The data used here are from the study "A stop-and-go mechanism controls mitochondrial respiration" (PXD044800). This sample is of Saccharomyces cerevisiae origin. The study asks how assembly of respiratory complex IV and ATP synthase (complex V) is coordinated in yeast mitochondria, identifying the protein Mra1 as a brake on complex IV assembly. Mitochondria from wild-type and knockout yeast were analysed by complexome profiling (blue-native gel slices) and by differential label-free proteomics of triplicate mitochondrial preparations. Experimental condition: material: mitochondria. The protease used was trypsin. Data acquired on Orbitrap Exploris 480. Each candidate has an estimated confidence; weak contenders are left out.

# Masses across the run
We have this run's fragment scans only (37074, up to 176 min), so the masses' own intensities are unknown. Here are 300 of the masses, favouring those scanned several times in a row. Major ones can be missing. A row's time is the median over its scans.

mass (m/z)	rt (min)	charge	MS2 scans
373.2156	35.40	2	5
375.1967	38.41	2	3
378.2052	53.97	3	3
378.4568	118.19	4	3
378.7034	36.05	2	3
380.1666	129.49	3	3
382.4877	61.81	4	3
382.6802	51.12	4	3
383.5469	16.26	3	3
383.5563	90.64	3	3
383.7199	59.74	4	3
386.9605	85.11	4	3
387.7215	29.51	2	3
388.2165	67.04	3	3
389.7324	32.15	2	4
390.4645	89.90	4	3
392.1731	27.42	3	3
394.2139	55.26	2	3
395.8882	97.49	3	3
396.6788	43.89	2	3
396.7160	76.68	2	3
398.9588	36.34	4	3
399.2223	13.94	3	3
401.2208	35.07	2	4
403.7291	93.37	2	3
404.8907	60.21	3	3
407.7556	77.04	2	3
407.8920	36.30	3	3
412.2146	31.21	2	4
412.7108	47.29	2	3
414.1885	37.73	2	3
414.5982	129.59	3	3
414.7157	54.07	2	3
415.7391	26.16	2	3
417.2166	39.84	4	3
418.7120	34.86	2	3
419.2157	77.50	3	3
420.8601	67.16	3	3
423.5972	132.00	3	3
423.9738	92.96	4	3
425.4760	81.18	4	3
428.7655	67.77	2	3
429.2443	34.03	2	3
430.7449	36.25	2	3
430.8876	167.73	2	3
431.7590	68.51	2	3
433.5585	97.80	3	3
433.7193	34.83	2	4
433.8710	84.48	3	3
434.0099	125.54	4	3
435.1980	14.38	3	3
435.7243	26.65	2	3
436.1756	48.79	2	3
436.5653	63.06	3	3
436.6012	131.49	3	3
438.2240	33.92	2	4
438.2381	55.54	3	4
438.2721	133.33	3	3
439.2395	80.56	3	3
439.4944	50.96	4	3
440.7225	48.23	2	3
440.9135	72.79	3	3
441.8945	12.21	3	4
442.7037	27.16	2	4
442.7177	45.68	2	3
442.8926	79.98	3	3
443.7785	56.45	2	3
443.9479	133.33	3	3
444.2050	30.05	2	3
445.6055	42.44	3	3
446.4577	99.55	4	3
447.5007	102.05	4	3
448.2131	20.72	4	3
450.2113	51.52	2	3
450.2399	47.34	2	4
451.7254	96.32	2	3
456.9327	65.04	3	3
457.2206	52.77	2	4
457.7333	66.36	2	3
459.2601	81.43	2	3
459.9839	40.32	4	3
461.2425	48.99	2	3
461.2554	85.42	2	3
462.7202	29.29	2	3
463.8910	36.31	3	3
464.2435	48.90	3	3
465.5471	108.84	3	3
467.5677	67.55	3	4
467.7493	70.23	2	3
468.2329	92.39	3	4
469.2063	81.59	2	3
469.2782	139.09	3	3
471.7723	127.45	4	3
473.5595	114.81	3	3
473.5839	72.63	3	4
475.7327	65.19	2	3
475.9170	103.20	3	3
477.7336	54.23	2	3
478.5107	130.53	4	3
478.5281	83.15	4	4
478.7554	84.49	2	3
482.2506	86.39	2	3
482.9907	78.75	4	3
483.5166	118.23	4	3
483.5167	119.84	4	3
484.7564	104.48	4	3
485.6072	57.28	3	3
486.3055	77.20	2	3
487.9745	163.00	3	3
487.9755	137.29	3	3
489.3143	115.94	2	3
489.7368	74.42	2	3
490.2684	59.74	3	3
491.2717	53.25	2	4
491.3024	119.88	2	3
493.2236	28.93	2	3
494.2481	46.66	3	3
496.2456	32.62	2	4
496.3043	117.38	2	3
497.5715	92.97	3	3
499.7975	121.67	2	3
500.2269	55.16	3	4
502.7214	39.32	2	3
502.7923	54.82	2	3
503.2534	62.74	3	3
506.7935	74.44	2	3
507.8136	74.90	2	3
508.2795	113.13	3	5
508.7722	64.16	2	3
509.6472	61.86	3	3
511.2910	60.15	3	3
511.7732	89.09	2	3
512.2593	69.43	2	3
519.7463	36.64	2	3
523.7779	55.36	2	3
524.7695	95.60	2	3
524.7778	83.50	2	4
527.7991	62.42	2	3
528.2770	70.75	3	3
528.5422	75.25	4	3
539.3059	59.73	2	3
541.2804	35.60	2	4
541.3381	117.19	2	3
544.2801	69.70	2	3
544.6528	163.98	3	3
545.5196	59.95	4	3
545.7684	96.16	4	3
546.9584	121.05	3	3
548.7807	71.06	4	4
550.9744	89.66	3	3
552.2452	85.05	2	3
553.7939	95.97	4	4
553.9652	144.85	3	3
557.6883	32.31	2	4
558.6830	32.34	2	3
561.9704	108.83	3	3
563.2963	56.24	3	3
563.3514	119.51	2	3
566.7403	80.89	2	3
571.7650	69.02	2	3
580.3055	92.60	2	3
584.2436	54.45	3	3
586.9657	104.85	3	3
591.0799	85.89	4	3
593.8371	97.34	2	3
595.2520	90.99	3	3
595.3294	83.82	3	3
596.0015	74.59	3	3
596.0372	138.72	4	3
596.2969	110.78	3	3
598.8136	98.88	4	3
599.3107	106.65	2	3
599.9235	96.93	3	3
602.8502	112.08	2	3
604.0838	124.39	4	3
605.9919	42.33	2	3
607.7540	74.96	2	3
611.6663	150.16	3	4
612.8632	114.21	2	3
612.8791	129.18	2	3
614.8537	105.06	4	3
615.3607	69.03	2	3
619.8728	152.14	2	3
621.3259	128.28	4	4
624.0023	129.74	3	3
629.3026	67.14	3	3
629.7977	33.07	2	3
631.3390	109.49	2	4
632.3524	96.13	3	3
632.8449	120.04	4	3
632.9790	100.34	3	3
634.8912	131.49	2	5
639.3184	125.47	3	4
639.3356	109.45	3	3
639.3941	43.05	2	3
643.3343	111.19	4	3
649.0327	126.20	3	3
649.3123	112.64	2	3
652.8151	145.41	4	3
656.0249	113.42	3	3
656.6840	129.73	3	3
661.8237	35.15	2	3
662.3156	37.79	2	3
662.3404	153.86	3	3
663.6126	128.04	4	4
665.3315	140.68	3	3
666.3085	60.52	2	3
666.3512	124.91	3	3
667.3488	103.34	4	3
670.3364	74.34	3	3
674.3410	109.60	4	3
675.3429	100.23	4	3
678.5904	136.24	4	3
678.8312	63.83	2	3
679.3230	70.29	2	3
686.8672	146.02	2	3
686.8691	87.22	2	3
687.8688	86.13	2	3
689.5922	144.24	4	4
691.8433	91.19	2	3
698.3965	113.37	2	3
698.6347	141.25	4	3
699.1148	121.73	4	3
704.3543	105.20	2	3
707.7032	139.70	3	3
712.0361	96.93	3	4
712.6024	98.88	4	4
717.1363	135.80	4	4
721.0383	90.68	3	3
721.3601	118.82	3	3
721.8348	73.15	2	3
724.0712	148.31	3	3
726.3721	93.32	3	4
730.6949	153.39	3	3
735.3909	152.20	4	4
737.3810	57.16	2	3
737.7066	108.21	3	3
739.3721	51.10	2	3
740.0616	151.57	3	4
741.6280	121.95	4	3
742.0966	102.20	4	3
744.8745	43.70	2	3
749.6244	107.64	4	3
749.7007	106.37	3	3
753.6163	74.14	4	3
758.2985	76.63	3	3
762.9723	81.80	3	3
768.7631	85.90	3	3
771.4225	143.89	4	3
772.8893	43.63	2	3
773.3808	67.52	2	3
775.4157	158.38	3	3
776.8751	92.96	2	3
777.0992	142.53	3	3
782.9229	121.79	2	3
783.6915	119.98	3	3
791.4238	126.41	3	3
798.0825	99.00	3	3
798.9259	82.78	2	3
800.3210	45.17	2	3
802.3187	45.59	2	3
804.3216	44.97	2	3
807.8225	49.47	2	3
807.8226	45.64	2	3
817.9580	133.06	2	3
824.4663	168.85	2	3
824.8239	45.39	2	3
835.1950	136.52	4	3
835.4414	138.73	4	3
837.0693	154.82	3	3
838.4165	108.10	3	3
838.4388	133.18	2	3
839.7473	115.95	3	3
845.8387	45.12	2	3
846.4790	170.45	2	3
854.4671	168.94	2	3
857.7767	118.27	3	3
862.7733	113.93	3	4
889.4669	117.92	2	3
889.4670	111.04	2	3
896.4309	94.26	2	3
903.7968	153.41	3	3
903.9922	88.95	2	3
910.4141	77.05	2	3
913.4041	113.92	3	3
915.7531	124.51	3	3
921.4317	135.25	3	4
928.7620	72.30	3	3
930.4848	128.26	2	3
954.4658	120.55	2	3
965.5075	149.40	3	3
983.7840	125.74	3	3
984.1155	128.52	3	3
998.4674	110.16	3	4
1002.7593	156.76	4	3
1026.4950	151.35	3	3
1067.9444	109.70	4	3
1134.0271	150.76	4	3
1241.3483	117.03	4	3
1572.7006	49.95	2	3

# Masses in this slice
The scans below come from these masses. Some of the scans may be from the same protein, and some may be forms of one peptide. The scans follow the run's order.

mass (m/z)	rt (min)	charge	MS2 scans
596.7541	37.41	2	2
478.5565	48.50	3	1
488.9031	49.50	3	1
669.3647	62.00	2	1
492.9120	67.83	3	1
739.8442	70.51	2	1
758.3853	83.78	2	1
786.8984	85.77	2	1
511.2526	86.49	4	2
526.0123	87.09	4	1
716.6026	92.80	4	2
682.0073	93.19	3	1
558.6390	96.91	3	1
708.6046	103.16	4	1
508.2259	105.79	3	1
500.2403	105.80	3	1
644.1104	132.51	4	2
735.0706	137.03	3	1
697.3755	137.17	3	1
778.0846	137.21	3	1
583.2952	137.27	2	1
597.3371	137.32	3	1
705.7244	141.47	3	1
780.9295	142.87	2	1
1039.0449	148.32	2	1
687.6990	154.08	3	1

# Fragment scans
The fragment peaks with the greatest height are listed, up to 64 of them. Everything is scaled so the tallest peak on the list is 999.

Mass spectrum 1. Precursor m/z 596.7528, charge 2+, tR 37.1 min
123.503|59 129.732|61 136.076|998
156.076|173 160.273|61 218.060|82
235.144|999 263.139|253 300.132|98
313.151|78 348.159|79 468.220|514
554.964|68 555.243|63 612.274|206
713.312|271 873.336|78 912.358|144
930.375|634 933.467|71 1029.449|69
Possible sequences:
1. YVGC[+57.0215]TGSPAGSH (good)
Peaks accounted for:
* 235.144 = a2
* 136.076 = immonium Y
* 930.375 = y10
* 468.220 = y5
* 713.312 = y8
* 263.139 = b2
* 612.274 = y7
* 156.076 = y1
* 912.358 = y10-H2O
* 300.132 = y3
* 218.060 = internal GC[+57.0215]
* 348.159 = y8-H2O++
* 873.336 = y9
* 313.151 = internal GSPA
* 1029.449 = y11
* 555.243 = y6

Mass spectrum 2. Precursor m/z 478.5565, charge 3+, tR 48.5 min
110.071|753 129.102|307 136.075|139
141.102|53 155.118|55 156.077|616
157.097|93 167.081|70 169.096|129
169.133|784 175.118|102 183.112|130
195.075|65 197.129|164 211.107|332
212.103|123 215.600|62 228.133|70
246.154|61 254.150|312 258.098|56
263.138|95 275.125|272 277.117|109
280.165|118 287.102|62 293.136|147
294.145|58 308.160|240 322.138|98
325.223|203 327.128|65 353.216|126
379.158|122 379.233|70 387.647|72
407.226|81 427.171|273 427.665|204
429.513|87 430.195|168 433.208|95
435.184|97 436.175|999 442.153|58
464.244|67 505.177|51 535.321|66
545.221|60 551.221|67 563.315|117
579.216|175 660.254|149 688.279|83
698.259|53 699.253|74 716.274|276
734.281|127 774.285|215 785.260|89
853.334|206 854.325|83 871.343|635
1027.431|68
Possible sequences:
1. LN[-17.0265]PVGVPNDDHHH (fair)
Peaks accounted for:
* 436.175 = y7++
* 169.133 = internal PV-CO
* 110.071 = immonium H
* 871.343 = y7
* 156.077 = y1
* 211.107 = b2
* 254.150 = internal PVG
* 129.102 = internal VG-CO
* 716.274 = internal PNDDHH
* 427.171 = y7-H2O++
* 275.125 = y2-H2O
* 308.160 = b3
* 774.285 = y6
* 853.334 = y7-H2O
* 427.665 = y7-NH3++
* 579.216 = internal PNDDH
* 430.195 = y3
* 197.129 = internal PV
* 660.254 = y5
* 293.136 = y2
* 183.112 = a2
* 353.216 = internal PVGV
* 212.103 = internal PN
* 280.165 = a3
* 563.315 = b6
* 157.097 = internal VG
* 854.325 = y7-NH3
* 407.226 = b4
* 387.647 = y6++
* 167.081 = internal N[-17.0265]P-CO
* 379.233 = a4
* 1027.431 = y9
* 464.244 = b5
* 535.321 = a6
* 195.075 = internal N[-17.0265]P
* 327.128 = internal PND
* 215.600 = y3++
* 545.221 = y4
* 294.145 = internal N[-17.0265]PV
* 442.153 = internal PNDD
* 505.177 = internal DDHH

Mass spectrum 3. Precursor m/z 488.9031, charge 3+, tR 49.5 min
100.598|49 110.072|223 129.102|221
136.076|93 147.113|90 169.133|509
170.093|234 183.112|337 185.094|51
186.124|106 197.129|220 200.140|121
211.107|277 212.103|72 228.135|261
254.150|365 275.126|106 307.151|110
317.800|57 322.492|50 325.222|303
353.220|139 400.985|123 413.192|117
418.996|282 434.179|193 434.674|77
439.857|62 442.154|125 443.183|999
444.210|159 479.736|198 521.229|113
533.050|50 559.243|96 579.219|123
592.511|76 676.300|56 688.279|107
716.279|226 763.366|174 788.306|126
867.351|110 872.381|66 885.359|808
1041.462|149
Possible sequences: none found

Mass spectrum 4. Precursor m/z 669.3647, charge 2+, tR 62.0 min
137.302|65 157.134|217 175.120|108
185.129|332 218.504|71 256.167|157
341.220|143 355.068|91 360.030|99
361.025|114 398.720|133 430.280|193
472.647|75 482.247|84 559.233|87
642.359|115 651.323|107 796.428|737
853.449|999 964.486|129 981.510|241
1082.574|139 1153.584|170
Possible sequences:
1. AIATQGPGPDGVVR (firm)
Peaks accounted for:
* 853.449 = y9
* 796.428 = y8
* 185.129 = b2
* 981.510 = y10
* 157.134 = a2
* 430.280 = y4
* 1153.584 = y12
* 256.167 = b3
* 1082.574 = y11
* 398.720 = y8++
* 964.486 = y10-NH3
* 642.359 = y6
* 175.120 = y1
* 482.247 = y10-H2O++

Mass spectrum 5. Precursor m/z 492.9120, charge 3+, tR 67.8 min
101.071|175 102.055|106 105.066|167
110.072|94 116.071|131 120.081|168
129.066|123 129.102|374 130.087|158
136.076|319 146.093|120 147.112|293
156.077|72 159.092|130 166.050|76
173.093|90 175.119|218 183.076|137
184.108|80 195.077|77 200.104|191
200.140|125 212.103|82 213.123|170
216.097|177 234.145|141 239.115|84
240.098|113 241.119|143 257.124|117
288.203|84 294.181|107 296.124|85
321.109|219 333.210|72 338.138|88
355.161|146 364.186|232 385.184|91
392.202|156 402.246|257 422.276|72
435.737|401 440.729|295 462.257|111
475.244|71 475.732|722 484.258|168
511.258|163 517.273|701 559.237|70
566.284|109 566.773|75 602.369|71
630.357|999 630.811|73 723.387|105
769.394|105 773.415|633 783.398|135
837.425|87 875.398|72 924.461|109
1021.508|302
Possible sequences:
1. AQQQPSNWDKFK (firm)
Peaks accounted for:
* 129.102 = y1-H2O
* 1021.508 = y8
* 147.112 = y1
* 200.104 = b2
* 101.071 = immonium Q
* 120.081 = immonium F
* 511.258 = y8++
* 130.087 = y1-NH3
* 183.076 = b2-NH3
* 159.092 = immonium W
* 566.284 = y9-H2O++
* 924.461 = y7
* 294.181 = y2
* 723.387 = y5
* 837.425 = y6
* 566.773 = y9-NH3++
* 630.811 = y10-NH3++
* 422.276 = y3

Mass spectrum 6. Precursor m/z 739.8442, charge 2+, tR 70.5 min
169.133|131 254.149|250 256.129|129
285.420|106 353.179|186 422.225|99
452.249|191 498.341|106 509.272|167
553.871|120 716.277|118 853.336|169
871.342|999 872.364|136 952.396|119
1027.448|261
Possible sequences:
1. [+27.9949]-LNPVGVPNDDHHH (tentative)
Peaks accounted for:
* 871.342 = y7
* 1027.448 = y9
* 254.149 = internal PVG
* 452.249 = b4
* 353.179 = b3
* 853.336 = y7-H2O
* 509.272 = b5
* 256.129 = b2
* 952.396 = y8-H2O
* 716.277 = internal PNDDHH

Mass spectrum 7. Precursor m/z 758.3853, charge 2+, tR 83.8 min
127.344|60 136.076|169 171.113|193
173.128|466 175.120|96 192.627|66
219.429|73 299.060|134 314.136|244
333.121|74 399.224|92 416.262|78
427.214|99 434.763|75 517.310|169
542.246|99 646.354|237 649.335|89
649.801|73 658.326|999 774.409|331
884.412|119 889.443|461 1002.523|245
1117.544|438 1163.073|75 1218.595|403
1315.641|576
Possible sequences:
1. TVPTDLDQETGLAR (firm)
Peaks accounted for:
* 658.326 = y12++
* 1315.641 = y12
* 173.128 = a2
* 889.443 = y8
* 1117.544 = y10
* 1218.595 = y11
* 774.409 = y7
* 1002.523 = y9
* 314.136 = internal PTD
* 646.354 = y6
* 171.113 = internal GL
* 517.310 = y5
* 542.246 = internal PTDLD
* 175.120 = y1
* 399.224 = b4
* 416.262 = y4

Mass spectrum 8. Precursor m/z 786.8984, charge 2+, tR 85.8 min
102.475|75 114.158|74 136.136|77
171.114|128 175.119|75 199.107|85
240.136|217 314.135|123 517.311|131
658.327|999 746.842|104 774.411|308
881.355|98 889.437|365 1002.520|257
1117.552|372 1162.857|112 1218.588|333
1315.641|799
Compared with scan 7, the neutral mass is about 57.03 Da heavier. Shared peaks include that scan's y5, y7, y8, y9, y10, y11, y12 and y12++.
Possible sequences:
1. GTVPTDLDQETGLAR (firm)
Peaks accounted for:
* 658.327 = y12++
* 1315.641 = y12
* 1117.552 = y10
* 889.437 = y8
* 1218.588 = y11
* 774.411 = y7
* 1002.520 = y9
* 240.136 = b3-H2O
* 517.311 = y5
* 171.114 = internal GL
* 314.135 = internal PTD
* 199.107 = internal PT
* 175.119 = y1

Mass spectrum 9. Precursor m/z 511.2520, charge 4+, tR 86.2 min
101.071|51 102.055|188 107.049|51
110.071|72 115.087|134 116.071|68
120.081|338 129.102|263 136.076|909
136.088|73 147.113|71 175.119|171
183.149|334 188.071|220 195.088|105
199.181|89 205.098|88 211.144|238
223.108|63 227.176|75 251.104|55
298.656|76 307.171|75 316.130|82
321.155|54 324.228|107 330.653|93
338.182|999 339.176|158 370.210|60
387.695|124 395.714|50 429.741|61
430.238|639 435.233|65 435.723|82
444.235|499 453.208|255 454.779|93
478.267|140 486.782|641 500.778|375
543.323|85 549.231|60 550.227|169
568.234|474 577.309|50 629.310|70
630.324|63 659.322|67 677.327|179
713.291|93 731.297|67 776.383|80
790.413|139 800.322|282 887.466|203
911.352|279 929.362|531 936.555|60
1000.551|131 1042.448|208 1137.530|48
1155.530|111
Possible sequences:
1. KGTM[+15.9949]KDPIIIES[-18.0106]YDDYR (fair)
2. KGTM[+15.9949]KDPIIIESYD[-18.0106]DYR (speculative)
Peaks accounted for (top candidate):
* 338.182 = y2
* 136.076 = immonium Y
* 929.362 = y7
* 444.235 = b8++
* 568.234 = y4
* 500.778 = b9++
* 183.149 = internal PI-CO
* 800.322 = y6
* 911.352 = y7-H2O
* 453.208 = y3
* 211.144 = internal PI
* 1042.448 = y8
* 887.466 = b8
* 102.055 = immonium E
* 677.327 = b6
* 175.119 = y1
* 550.227 = y4-H2O
* 1000.551 = b9
* 387.695 = b7++
* 1155.530 = y9
* 324.228 = internal PII
* 330.653 = b6-NH3++
* 713.291 = y5-H2O
* 199.181 = internal II-CO
* 435.723 = b8-NH3++
* 227.176 = internal II
* 659.322 = b6-H2O
* 731.297 = y5
* 435.233 = b8-H2O++
* 936.555 = b9-CH4SO
* 370.210 = b4-CH4SO
* 321.155 = y2-NH3
* 1137.530 = y9-H2O

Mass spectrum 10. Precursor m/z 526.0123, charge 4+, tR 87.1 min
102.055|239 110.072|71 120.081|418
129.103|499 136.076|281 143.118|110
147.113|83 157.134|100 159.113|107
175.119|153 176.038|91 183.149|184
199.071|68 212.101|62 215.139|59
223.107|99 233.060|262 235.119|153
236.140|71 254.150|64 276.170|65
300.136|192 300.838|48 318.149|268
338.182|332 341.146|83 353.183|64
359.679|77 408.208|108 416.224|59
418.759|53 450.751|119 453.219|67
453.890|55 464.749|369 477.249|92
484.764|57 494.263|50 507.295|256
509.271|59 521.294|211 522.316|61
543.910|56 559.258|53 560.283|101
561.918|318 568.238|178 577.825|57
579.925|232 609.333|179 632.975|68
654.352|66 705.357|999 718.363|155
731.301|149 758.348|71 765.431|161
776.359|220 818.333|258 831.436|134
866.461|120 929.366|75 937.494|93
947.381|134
Possible sequences:
1. KGTMK[+57.0215]DPIIIESYDDYR (tentative)
2. KGTM[+57.0215]KDPIIIESYDDYR (speculative)
Peaks accounted for (top candidate):
* 464.749 = b8++
* 338.182 = y2
* 136.076 = immonium Y
* 818.333 = y6
* 102.055 = immonium E
* 521.294 = b9++
* 568.238 = y4
* 718.363 = b6
* 175.119 = y1
* 731.301 = y5
* 947.381 = y7
* 408.208 = b7++
* 359.679 = b6++
* 929.366 = y7-H2O

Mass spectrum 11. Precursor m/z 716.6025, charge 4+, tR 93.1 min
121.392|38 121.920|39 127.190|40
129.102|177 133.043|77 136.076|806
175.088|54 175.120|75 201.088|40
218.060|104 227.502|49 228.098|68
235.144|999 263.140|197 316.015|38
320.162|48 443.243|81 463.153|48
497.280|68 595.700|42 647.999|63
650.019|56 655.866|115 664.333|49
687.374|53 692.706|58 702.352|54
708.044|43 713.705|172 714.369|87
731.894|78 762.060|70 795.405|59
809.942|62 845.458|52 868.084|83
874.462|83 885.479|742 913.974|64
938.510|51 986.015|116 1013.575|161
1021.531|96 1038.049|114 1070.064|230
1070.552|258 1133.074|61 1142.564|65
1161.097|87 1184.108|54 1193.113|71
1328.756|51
Possible sequences:
1. YVGC[+57.0215]TGSPAGSHTIM[+15.9949]W[+15.9949]LKPTVNEVAR (fair)
Peaks accounted for:
* 235.144 = a2
* 136.076 = immonium Y
* 885.479 = y8
* 1070.064 = y19++
* 263.140 = b2
* 713.705 = y19+++
* 1013.575 = y9
* 986.015 = y17++
* 655.866 = y11-H2O++
* 218.060 = internal GC[+57.0215]
* 1021.531 = y18++
* 443.243 = y8++
* 133.043 = immonium C(cam)
* 175.120 = y1
* 913.974 = y15++
* 1133.074 = y21-H2O++
* 795.405 = y22+++
* 1184.108 = y22-NH3++
* 687.374 = y6
* 845.458 = y14++
* 1328.756 = y11
* 320.162 = b3

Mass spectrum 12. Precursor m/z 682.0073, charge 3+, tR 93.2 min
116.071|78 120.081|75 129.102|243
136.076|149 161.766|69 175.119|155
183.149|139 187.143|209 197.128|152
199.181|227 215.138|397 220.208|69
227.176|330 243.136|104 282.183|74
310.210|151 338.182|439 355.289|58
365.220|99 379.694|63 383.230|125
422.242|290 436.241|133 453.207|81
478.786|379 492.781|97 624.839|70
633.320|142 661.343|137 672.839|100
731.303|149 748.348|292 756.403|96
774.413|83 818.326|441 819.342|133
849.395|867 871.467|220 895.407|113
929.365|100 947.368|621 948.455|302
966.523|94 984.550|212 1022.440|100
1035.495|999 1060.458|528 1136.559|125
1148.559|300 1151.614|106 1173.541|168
Possible sequences:
1. KGTMKDPIIIESYDDYR (firm)
Peaks accounted for:
* 947.368 = y7
* 1060.458 = y8
* 818.326 = y6
* 338.182 = y2
* 871.467 = b8
* 984.550 = b9
* 1173.541 = y9
* 175.119 = y1
* 136.076 = immonium Y
* 731.303 = y5
* 661.343 = b6
* 436.241 = b8++
* 929.365 = y7-H2O
* 492.781 = b9++
* 453.207 = y3
* 379.694 = b7++

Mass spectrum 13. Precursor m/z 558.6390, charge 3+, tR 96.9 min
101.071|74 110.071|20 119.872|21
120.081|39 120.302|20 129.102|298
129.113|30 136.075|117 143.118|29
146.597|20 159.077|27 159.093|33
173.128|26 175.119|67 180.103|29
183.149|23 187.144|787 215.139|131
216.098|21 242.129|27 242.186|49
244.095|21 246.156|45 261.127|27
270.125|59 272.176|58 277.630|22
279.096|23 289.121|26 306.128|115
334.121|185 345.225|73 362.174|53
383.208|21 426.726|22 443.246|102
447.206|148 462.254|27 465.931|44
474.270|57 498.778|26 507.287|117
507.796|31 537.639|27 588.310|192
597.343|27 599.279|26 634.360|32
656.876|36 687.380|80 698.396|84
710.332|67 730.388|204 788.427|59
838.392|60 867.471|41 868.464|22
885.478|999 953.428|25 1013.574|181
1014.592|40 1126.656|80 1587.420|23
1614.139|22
Possible sequences:
1. TIM[+15.9949]WLKPTVNEVAR (firm)
Peaks accounted for:
* 885.478 = y8
* 187.144 = a2
* 730.388 = y12++
* 588.310 = y5
* 334.121 = internal M[+15.9949]W
* 1013.574 = y9
* 447.206 = internal IM[+15.9949]W
* 215.139 = b2
* 507.287 = y9++
* 306.128 = internal M[+15.9949]W-CO
* 443.246 = y8++
* 698.396 = y12-CH4SO++
* 687.380 = y6
* 1126.656 = y10
* 345.225 = y3
* 175.119 = y1
* 788.427 = y7
* 474.270 = y4
* 362.174 = b3
* 242.186 = internal LK
* 246.156 = y2
* 867.471 = y8-H2O
* 656.876 = y11++
* 159.093 = immonium W
* 129.113 = immonium R
* 261.127 = internal IM[+15.9949]
* 597.343 = b5-CH4SO
* 498.778 = y9-NH3++
* 216.098 = internal NE-CO
* 244.095 = internal NE

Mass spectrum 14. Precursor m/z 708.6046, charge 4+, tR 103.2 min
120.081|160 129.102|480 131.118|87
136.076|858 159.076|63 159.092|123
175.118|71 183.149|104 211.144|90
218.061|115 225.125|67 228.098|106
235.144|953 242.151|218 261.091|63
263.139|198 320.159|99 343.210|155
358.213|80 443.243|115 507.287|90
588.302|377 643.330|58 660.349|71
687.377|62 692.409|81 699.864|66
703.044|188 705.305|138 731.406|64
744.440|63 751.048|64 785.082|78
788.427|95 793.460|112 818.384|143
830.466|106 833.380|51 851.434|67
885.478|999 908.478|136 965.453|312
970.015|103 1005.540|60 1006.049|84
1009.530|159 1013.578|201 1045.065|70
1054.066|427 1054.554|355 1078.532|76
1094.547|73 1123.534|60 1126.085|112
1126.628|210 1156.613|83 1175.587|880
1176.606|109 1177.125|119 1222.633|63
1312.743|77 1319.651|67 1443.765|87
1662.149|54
Relative to scan 13, this peptide measures about 1157.49 Da heavier. The peaks in common include that scan's y1, y5, y6, y7, y8, y8++, y9 and y9++.
Possible sequences:
1. YVGC[+57.0215]TGSPAGSHTIMWLKPTVNEVAR (firm)
Peaks accounted for:
* 885.478 = y8
* 235.144 = a2
* 136.076 = immonium Y
* 1054.066 = y19++
* 588.302 = y5
* 965.453 = b18-NH3++
* 1013.578 = y9
* 263.139 = b2
* 703.044 = y19+++
* 159.092 = immonium W
* 443.243 = y8++
* 218.061 = internal GC[+57.0215]
* 1126.085 = y21++
* 1176.606 = y22++
* 970.015 = y17++
* 320.159 = b3
* 788.427 = y7
* 507.287 = y9++
* 1443.765 = y12
* 1006.049 = y18++ isotope
* 1312.743 = y11
* 175.118 = y1
* 1045.065 = y19-H2O++
* 751.048 = y21+++
* 159.076 = internal TG
* 687.377 = y6
* 1005.540 = y18++

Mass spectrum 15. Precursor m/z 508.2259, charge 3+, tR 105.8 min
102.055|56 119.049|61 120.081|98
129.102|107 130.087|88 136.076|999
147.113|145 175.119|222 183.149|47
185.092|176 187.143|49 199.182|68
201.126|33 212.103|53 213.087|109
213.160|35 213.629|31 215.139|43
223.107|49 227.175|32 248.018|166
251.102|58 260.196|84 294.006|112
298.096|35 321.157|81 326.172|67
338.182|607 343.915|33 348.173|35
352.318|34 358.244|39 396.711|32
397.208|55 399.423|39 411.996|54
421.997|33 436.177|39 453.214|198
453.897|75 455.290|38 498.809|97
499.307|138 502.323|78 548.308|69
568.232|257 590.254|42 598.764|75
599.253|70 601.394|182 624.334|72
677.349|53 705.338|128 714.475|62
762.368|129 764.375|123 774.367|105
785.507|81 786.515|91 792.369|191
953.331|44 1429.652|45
Against scan 12, this peptide measures about 521.34 Da lighter. Recurring here: scan 12's y1, y2 and y3.
Possible sequences:
1. DPIIIESYDDYR + an aluminium ion in place of three protons (+23.958 Da) (site open) (good)
Peaks accounted for:
* 136.076 = immonium Y
* 338.182 = y2
* 568.232 = y4
* 175.119 = y1
* 453.214 = y3
* 792.369 = b7
* 185.092 = a2
* 705.338 = b6
* 764.375 = a7
* 213.087 = b2
* 774.367 = b7-H2O
* 321.157 = y2-NH3
* 599.253 = y9++
* 199.182 = internal II-CO
* 326.172 = b3
* 251.102 = internal SY
* 677.349 = a6
* 223.107 = internal SY-CO
* 953.331 = y7-H2O
* 590.254 = y9-H2O++
* 436.177 = y3-NH3
* 227.175 = internal II

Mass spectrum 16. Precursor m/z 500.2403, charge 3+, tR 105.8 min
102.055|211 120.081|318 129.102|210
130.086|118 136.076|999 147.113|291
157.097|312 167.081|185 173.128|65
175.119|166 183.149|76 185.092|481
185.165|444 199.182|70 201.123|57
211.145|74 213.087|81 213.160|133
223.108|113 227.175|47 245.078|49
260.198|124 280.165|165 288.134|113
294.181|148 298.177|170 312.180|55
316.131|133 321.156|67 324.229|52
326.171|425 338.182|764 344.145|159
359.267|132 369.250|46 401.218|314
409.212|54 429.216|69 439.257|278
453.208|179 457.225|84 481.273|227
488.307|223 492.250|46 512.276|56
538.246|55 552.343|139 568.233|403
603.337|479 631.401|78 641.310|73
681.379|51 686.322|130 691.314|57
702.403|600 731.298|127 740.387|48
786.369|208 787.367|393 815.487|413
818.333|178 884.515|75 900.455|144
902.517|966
Against scan 15, the neutral mass is about 23.96 Da lighter. The peaks in common include scan 15's b2, b3, y1, y2, y3 and y4. Moved by the same mass: that scan's b6 to 681.379.
Possible sequences:
1. DPIIIESYDDYR (firm)
Peaks accounted for:
* 136.076 = immonium Y
* 338.182 = y2
* 185.092 = a2
* 326.171 = b3
* 568.233 = y4
* 439.257 = b4
* 102.055 = immonium E
* 453.208 = y3
* 818.333 = y6
* 298.177 = a3
* 175.119 = y1
* 552.343 = b5
* 731.298 = y5
* 213.087 = b2
* 321.156 = y2-NH3
* 324.229 = internal PII
* 681.379 = b6

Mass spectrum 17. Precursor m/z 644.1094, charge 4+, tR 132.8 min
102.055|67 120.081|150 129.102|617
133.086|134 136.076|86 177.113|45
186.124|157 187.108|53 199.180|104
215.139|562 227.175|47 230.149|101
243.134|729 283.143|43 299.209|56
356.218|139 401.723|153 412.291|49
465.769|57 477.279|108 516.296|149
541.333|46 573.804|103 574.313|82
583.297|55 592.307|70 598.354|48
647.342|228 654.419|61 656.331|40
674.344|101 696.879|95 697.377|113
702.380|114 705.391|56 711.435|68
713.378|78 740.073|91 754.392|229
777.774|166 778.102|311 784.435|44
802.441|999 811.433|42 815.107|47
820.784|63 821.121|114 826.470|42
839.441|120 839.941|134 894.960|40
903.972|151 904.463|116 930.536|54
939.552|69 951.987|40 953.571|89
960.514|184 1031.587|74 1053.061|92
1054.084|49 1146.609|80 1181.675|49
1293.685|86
Possible sequences:
1. LELLGKLEGIDVFDTKPLDSSRK (firm)
Peaks accounted for:
* 802.441 = y7
* 243.134 = b2
* 129.102 = y1-H2O
* 215.139 = a2
* 778.102 = y21+++ isotope
* 754.392 = y13++
* 647.342 = y11++
* 960.514 = y17++
* 777.774 = y21+++
* 186.124 = internal GK
* 401.723 = y7++
* 903.972 = y16++
* 120.081 = immonium F
* 516.296 = y9++
* 356.218 = b3
* 839.941 = y15++ isotope
* 839.441 = y15++
* 702.380 = y19+++
* 821.121 = y22+++ isotope
* 697.377 = y12++ isotope
* 477.279 = y4
* 199.180 = internal LL-CO
* 573.804 = y10++
* 230.149 = internal TK
* 696.879 = y12++
* 1053.061 = y19++
* 740.073 = y20+++
* 953.571 = b9
* 1293.685 = y11
* 1146.609 = y10
* 1031.587 = y9
* 592.307 = y5
* 102.055 = immonium E
* 820.784 = y22+++
* 654.419 = b6
* 465.769 = y8++
* 299.209 = internal LGK
* 705.391 = y6
* 930.536 = y8
* 1181.675 = b11
* 412.291 = internal LLGK
* 227.175 = internal LL
* 784.435 = y7-H2O
* 951.987 = y17-NH3++
* 894.960 = y16-H2O++

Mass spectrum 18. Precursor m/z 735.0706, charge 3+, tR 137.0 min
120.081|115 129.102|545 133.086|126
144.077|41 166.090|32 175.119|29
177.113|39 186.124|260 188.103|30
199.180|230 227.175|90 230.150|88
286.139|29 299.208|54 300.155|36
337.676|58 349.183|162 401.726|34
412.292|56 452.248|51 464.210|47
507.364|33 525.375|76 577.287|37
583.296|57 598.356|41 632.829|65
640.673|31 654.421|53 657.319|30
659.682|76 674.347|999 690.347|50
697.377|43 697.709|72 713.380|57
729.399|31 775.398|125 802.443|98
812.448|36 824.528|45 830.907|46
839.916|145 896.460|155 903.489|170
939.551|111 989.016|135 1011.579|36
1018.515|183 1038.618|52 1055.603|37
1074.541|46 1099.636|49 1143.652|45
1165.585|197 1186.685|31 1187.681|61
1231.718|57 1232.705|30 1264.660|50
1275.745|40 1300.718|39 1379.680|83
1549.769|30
Possible sequences:
1. LLGKLEGIDVFDTKPLDSSR (firm)
Peaks accounted for:
* 674.347 = y6
* 186.124 = internal GK
* 199.180 = a2
* 1165.585 = y10
* 1018.515 = y9
* 903.489 = y8
* 349.183 = y3
* 896.460 = y16++
* 839.916 = y15++
* 989.016 = y18++
* 775.398 = y14++
* 120.081 = immonium F
* 939.551 = b9
* 802.443 = y7
* 227.175 = b2
* 230.150 = internal TK
* 1379.680 = y12
* 525.375 = b5
* 659.682 = y18+++
* 697.709 = y19+++ isotope
* 632.829 = y11++
* 337.676 = y6++
* 583.296 = y10++
* 412.292 = b4
* 299.208 = internal LGK
* 654.421 = b6
* 1038.618 = b10
* 452.248 = y8++
* 1264.660 = y11
* 690.347 = y12++
* 464.210 = y4
* 830.907 = y15-H2O++
* 824.528 = b8
* 697.377 = y19+++
* 1300.718 = b12
* 300.155 = internal LEG
* 401.726 = y7++
* 507.364 = b5-H2O
* 166.090 = y3-H2O++
* 729.399 = precursor-NH3+++
* 640.673 = y17+++
* 657.319 = y6-NH3
* 286.139 = internal GID
* 175.119 = y1

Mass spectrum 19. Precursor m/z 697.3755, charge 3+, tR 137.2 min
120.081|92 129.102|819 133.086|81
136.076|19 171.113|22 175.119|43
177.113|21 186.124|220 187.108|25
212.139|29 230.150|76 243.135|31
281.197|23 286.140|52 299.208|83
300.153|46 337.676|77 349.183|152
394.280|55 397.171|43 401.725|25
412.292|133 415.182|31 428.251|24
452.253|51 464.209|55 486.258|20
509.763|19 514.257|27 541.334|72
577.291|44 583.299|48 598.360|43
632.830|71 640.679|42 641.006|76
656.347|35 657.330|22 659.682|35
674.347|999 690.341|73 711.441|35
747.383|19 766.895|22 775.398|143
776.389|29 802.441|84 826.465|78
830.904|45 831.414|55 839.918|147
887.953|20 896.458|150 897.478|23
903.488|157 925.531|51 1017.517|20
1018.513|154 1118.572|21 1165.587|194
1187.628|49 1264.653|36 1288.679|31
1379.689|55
Relative to scan 18, this peptide measures about 113.09 Da lighter. Shared peaks include that scan's y11, y11++, y12, y12++, y14++, y15++, y16++ and y18+++. Moved by the same mass: scan 18's b4 to 299.208 (b3 here), b5 to 412.292 (b4 here), b6 to 541.334 (b5 here), b8 to 711.441 (b7 here), b9 to 826.465 (b8 here).
Possible sequences:
1. LGKLEGIDVFDTKPLDSSR (firm)
Peaks accounted for:
* 674.347 = y6
* 186.124 = internal GK
* 1165.587 = y10
* 903.488 = y8
* 1018.513 = y9
* 349.183 = y3
* 896.458 = y16++
* 839.918 = y15++
* 775.398 = y14++
* 412.292 = b4
* 120.081 = immonium F
* 802.441 = y7
* 299.208 = b3
* 826.465 = b8
* 337.676 = y6++
* 230.150 = internal TK
* 690.341 = y12++
* 541.334 = b5
* 632.830 = y11++
* 1379.689 = y12
* 394.280 = b4-H2O
* 464.209 = y4
* 831.414 = y15-NH3++
* 286.140 = internal GID
* 452.253 = y8++
* 925.531 = b9
* 1187.628 = b11
* 583.299 = y10++
* 300.153 = internal LEG
* 830.904 = y15-H2O++
* 577.291 = y5
* 175.119 = y1
* 598.360 = b6
* 1264.653 = y11
* 659.682 = y18+++
* 711.441 = b7
* 1288.679 = b12
* 243.135 = internal LE
* 415.182 = internal EGID
* 212.139 = internal TK-H2O
* 401.725 = y7++
* 428.251 = internal GKLE
* 281.197 = b3-H2O
* 171.113 = b2
* 887.953 = y16-NH3++
* 509.763 = y9++

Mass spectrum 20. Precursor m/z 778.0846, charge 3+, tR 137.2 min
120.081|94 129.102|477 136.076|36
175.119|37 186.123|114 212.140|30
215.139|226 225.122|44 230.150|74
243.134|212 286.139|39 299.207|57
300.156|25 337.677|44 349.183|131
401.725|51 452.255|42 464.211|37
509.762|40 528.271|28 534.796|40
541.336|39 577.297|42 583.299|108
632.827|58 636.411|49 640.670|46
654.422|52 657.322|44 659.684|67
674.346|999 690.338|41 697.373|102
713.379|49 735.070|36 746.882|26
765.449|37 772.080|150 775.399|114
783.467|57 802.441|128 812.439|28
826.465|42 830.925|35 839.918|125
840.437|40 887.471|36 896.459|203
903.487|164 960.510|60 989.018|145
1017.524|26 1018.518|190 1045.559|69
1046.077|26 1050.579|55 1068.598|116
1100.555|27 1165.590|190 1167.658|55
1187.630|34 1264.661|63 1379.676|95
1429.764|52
Against scan 18, this peptide measures about 129.04 Da heavier. Recurring here: that scan's y12, y12++, y14++, y15++, y16++, y18++, y18+++ and y19+++. Moved by the same mass: that scan's b4 to 541.336 (b5 here), b5 to 654.422 (b6 here), b6 to 783.467 (b7 here), b9 to 1068.598 (b10 here), b10 to 1167.658 (b11 here).
Possible sequences:
1. ELLGKLEGIDVFDTKPLDSSR (firm)
Peaks accounted for:
* 674.346 = y6
* 215.139 = a2
* 243.134 = b2
* 896.459 = y16++
* 1018.518 = y9
* 1165.590 = y10
* 903.487 = y8
* 772.080 = precursor-H2O+++
* 989.018 = y18++
* 349.183 = y3
* 802.441 = y7
* 839.918 = y15++
* 1068.598 = b10
* 775.399 = y14++
* 186.123 = internal GK
* 583.299 = y10++
* 697.373 = y19+++
* 1379.676 = y12
* 120.081 = immonium F
* 230.150 = internal TK
* 1045.559 = y19++
* 659.684 = y18+++
* 1264.661 = y11
* 960.510 = y17++
* 632.827 = y11++
* 783.467 = b7
* 299.207 = internal LGK
* 1167.658 = b11
* 1050.579 = b10-H2O
* 1429.764 = b13
* 654.422 = b6
* 401.725 = y7++
* 636.411 = b6-H2O
* 657.322 = y6-NH3
* 225.122 = b2-H2O
* 337.677 = y6++
* 577.297 = y5
* 452.255 = y8++
* 690.338 = y12++
* 509.762 = y9++
* 534.796 = b10++
* 541.336 = b5
* 286.139 = internal GID
* 175.119 = y1
* 765.449 = b7-H2O
* 464.211 = y4
* 735.070 = y20+++
* 830.925 = y15-H2O++
* 212.140 = internal TK-H2O
* 746.882 = y13++
* 300.156 = internal LEG

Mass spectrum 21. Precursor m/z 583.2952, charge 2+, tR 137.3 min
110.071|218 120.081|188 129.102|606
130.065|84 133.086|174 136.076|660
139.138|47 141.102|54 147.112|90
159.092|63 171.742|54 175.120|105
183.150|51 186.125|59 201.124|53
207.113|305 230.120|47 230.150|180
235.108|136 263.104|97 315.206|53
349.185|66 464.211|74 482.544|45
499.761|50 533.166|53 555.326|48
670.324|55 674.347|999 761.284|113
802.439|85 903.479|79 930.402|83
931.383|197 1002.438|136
Compared with scan 19, this peptide measures about 924.53 Da lighter. Shared peaks include scan 19's y1, y3, y4, y6, y7 and y8. Moved by the same mass: scan 19's b11 to 263.104 (b2 here).
Possible sequences:
1. FDTKPLDSSR (firm)
Peaks accounted for:
* 674.347 = y6
* 120.081 = immonium F
* 235.108 = a2
* 175.120 = y1
* 263.104 = b2
* 802.439 = y7
* 903.479 = y8
* 464.211 = y4
* 349.185 = y3

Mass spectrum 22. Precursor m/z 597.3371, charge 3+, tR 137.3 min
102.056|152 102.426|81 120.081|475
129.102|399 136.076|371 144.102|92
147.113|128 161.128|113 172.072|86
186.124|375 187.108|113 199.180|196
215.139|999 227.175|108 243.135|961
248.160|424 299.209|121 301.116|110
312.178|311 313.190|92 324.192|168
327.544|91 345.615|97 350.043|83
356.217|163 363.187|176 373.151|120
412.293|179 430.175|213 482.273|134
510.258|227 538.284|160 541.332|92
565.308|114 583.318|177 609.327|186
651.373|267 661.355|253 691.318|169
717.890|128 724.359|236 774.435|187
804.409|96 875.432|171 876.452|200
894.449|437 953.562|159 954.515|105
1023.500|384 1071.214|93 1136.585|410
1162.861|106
Against scan 17, the neutral mass is about 783.42 Da lighter. The peaks in common include that scan's b2, b3 and b9. Moved by the same mass, divided by the ion's charge: that scan's y8 to 147.113 (y1 here), y9 to 248.160 (y2 here), y10 to 363.187 (y3 here), y11 to 510.258 (y4 here), y19++ to 661.355 (y12++ here).
Possible sequences:
1. LELLGKLEGIDVFDTK (firm)
Peaks accounted for:
* 215.139 = a2
* 243.135 = b2
* 120.081 = immonium F
* 894.449 = y8
* 248.160 = y2
* 1136.585 = y10
* 129.102 = y1-H2O
* 1023.500 = y9
* 186.124 = internal GK
* 661.355 = y12++
* 724.359 = y6
* 510.258 = y4
* 876.452 = y8-H2O
* 199.180 = internal LL-CO
* 774.435 = y14++
* 609.327 = y5
* 412.293 = internal LLGK
* 363.187 = y3
* 356.217 = b3
* 953.562 = b9
* 102.056 = immonium E
* 147.113 = y1
* 717.890 = y13++
* 299.209 = internal LGK
* 227.175 = internal LL

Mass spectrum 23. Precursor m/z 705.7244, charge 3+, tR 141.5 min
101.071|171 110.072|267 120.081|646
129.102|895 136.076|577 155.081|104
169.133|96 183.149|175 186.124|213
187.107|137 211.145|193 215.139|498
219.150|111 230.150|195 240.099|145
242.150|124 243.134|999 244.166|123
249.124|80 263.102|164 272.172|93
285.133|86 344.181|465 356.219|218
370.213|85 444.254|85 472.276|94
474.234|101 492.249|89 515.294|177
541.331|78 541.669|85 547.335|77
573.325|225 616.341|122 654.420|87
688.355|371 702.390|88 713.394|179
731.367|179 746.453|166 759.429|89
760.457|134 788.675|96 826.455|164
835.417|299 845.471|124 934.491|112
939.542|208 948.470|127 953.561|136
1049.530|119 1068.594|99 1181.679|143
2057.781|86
Against scan 22, this peptide measures about 325.16 Da heavier. Shared peaks include that scan's b2, b3 and b9. Moved by the same mass: that scan's y1 to 472.276 (y4 here), y2 to 573.325 (y5 here), y3 to 688.355 (y6 here), y4 to 835.417 (y7 here), y5 to 934.491 (y8 here).
Possible sequences:
1. LELLGKLEGIDVFDTKPLD (firm)
Peaks accounted for:
* 243.134 = b2
* 120.081 = immonium F
* 215.139 = a2
* 344.181 = y3
* 688.355 = y6
* 835.417 = y7
* 573.325 = y5
* 356.219 = b3
* 186.124 = internal GK
* 230.150 = internal TK
* 211.145 = internal PL
* 731.367 = y13++
* 183.149 = internal PL-CO
* 263.102 = internal FD
* 1181.679 = b11
* 953.561 = b9
* 1049.530 = y9
* 934.491 = y8
* 472.276 = y4
* 492.249 = internal FDTK
* 654.420 = b6

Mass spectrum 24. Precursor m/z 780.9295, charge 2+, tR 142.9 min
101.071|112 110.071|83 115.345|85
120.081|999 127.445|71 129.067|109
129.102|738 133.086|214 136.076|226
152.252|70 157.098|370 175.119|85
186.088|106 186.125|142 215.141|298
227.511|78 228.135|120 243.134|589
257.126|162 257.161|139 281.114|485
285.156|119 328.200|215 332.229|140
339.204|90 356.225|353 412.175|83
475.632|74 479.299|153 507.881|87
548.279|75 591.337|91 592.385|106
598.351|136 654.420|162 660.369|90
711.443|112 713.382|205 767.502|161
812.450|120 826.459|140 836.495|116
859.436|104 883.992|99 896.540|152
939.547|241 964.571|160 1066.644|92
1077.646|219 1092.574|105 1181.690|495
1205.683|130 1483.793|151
Relative to scan 22, the neutral mass is about 229.15 Da lighter. The peaks in common include scan 22's b2 and b3. Moved by the same mass: scan 22's y4 to 281.114 (y2 here).
Possible sequences:
1. LELLGKLEGIDVFD (firm)
Peaks accounted for:
* 120.081 = immonium F
* 243.134 = b2
* 1181.690 = b11
* 281.114 = y2
* 356.225 = b3
* 215.141 = a2
* 654.420 = b6
* 767.502 = b7
* 896.540 = b8
* 1092.574 = y10
* 1066.644 = b10
* 591.337 = b11++

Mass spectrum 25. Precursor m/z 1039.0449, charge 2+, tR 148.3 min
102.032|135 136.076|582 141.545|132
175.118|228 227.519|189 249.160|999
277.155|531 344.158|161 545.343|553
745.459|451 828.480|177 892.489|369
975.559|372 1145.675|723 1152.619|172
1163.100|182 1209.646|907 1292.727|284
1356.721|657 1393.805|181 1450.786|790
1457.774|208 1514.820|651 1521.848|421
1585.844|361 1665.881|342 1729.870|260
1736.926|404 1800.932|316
Possible sequences:
1. YIAGSAGTFGLFM[+15.9949]SIGSIIR (firm)
Peaks accounted for:
* 249.160 = a2
* 1209.646 = y11
* 1356.721 = y12
* 1514.820 = y14
* 136.076 = immonium Y
* 545.343 = y5
* 277.155 = b2
* 745.459 = y7
* 1521.848 = y15-CH4SO
* 1736.926 = y18-CH4SO
* 975.559 = y9-CH4SO
* 892.489 = y8
* 1585.844 = y15
* 1800.932 = y18
* 1292.727 = y12-CH4SO
* 1729.870 = y17
* 175.118 = y1
* 1457.774 = y13

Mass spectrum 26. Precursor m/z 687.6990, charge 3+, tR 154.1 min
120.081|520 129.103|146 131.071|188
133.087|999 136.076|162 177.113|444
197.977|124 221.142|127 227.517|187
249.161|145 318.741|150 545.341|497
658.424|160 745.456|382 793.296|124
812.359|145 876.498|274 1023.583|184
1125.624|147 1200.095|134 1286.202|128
Against scan 25, this peptide measures about 16.00 Da lighter. Recurring here: scan 25's y5 and y7. Moved by the same mass: that scan's y8 to 876.498.
Possible sequences:
1. YIAGSAGTFGLFMSIGSIIR (good)
Peaks accounted for:
* 120.081 = immonium F
* 545.341 = y5
* 745.456 = y7
* 876.498 = y8
* 1023.583 = y9
* 136.076 = immonium Y
* 658.424 = y6
* 249.161 = a2

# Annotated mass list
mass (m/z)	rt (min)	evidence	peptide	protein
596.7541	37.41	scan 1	YVGC[+57.0215]TGSPAGSH	COX4
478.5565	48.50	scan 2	LN[-17.0265]PVGVPNDDHHH (uncertain)	COX4, if the peptide is right
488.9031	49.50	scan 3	unknown	-
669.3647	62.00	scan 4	AIATQGPGPDGVVR	MGR2
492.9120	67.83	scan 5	AQQQPSNWDKFK	MGR2
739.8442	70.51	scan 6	[+27.9949]-LNPVGVPNDDHHH (only a guess)	COX4, if the peptide is right
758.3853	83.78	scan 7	TVPTDLDQETGLAR	COX4
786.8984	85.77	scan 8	GTVPTDLDQETGLAR	COX4
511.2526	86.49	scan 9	KGTM[+15.9949]KDPIIIES[-18.0106]YDDYR (site uncertain)	COX4
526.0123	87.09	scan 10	KGTMK[+57.0215]DPIIIESYDDYR (uncertain)	COX4, if the peptide is right
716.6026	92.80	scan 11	YVGC[+57.0215]TGSPAGSHTIM[+15.9949]W[+15.9949]LKPTVNEVAR (uncertain)	COX4, if the peptide is right
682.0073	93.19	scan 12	KGTMKDPIIIESYDDYR	COX4
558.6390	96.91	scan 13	TIM[+15.9949]WLKPTVNEVAR	COX4
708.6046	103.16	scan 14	YVGC[+57.0215]TGSPAGSHTIMWLKPTVNEVAR	COX4
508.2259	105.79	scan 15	DPIIIESYDDYR plus an aluminium ion in place of three protons (+23.958 Da), site not determined	COX4
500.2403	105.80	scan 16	DPIIIESYDDYR	COX4
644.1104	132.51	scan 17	LELLGKLEGIDVFDTKPLDSSRK	COX4
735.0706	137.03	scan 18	LLGKLEGIDVFDTKPLDSSR	COX4
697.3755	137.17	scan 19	LGKLEGIDVFDTKPLDSSR	COX4
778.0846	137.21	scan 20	ELLGKLEGIDVFDTKPLDSSR	COX4
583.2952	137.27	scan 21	FDTKPLDSSR	COX4
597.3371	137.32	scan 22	LELLGKLEGIDVFDTK	COX4
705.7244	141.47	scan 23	LELLGKLEGIDVFDTKPLD	COX4
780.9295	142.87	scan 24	LELLGKLEGIDVFD	COX4
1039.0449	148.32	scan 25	YIAGSAGTFGLFM[+15.9949]SIGSIIR	MGR2
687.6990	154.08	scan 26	YIAGSAGTFGLFMSIGSIIR	MGR2

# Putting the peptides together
- Scans 1, 7, 8, 9, 12, 13, 14, 15, 16, 17, 18, 19, 20, 21, 22, 23 and 24: 15 peptides of Cytochrome c oxidase subunit 4, mitochondrial (COX4, P04037). These scans cover residues 54-133 of its 155 residues. Scans 2, 6, 10 and 11 may belong here too.
- Scans 4, 5, 25 and 26: 3 peptides of Protein MGR2 (MGR2, Q02889). These scans cover residues 9-20, 41-54 and 59-78 of its 113 residues.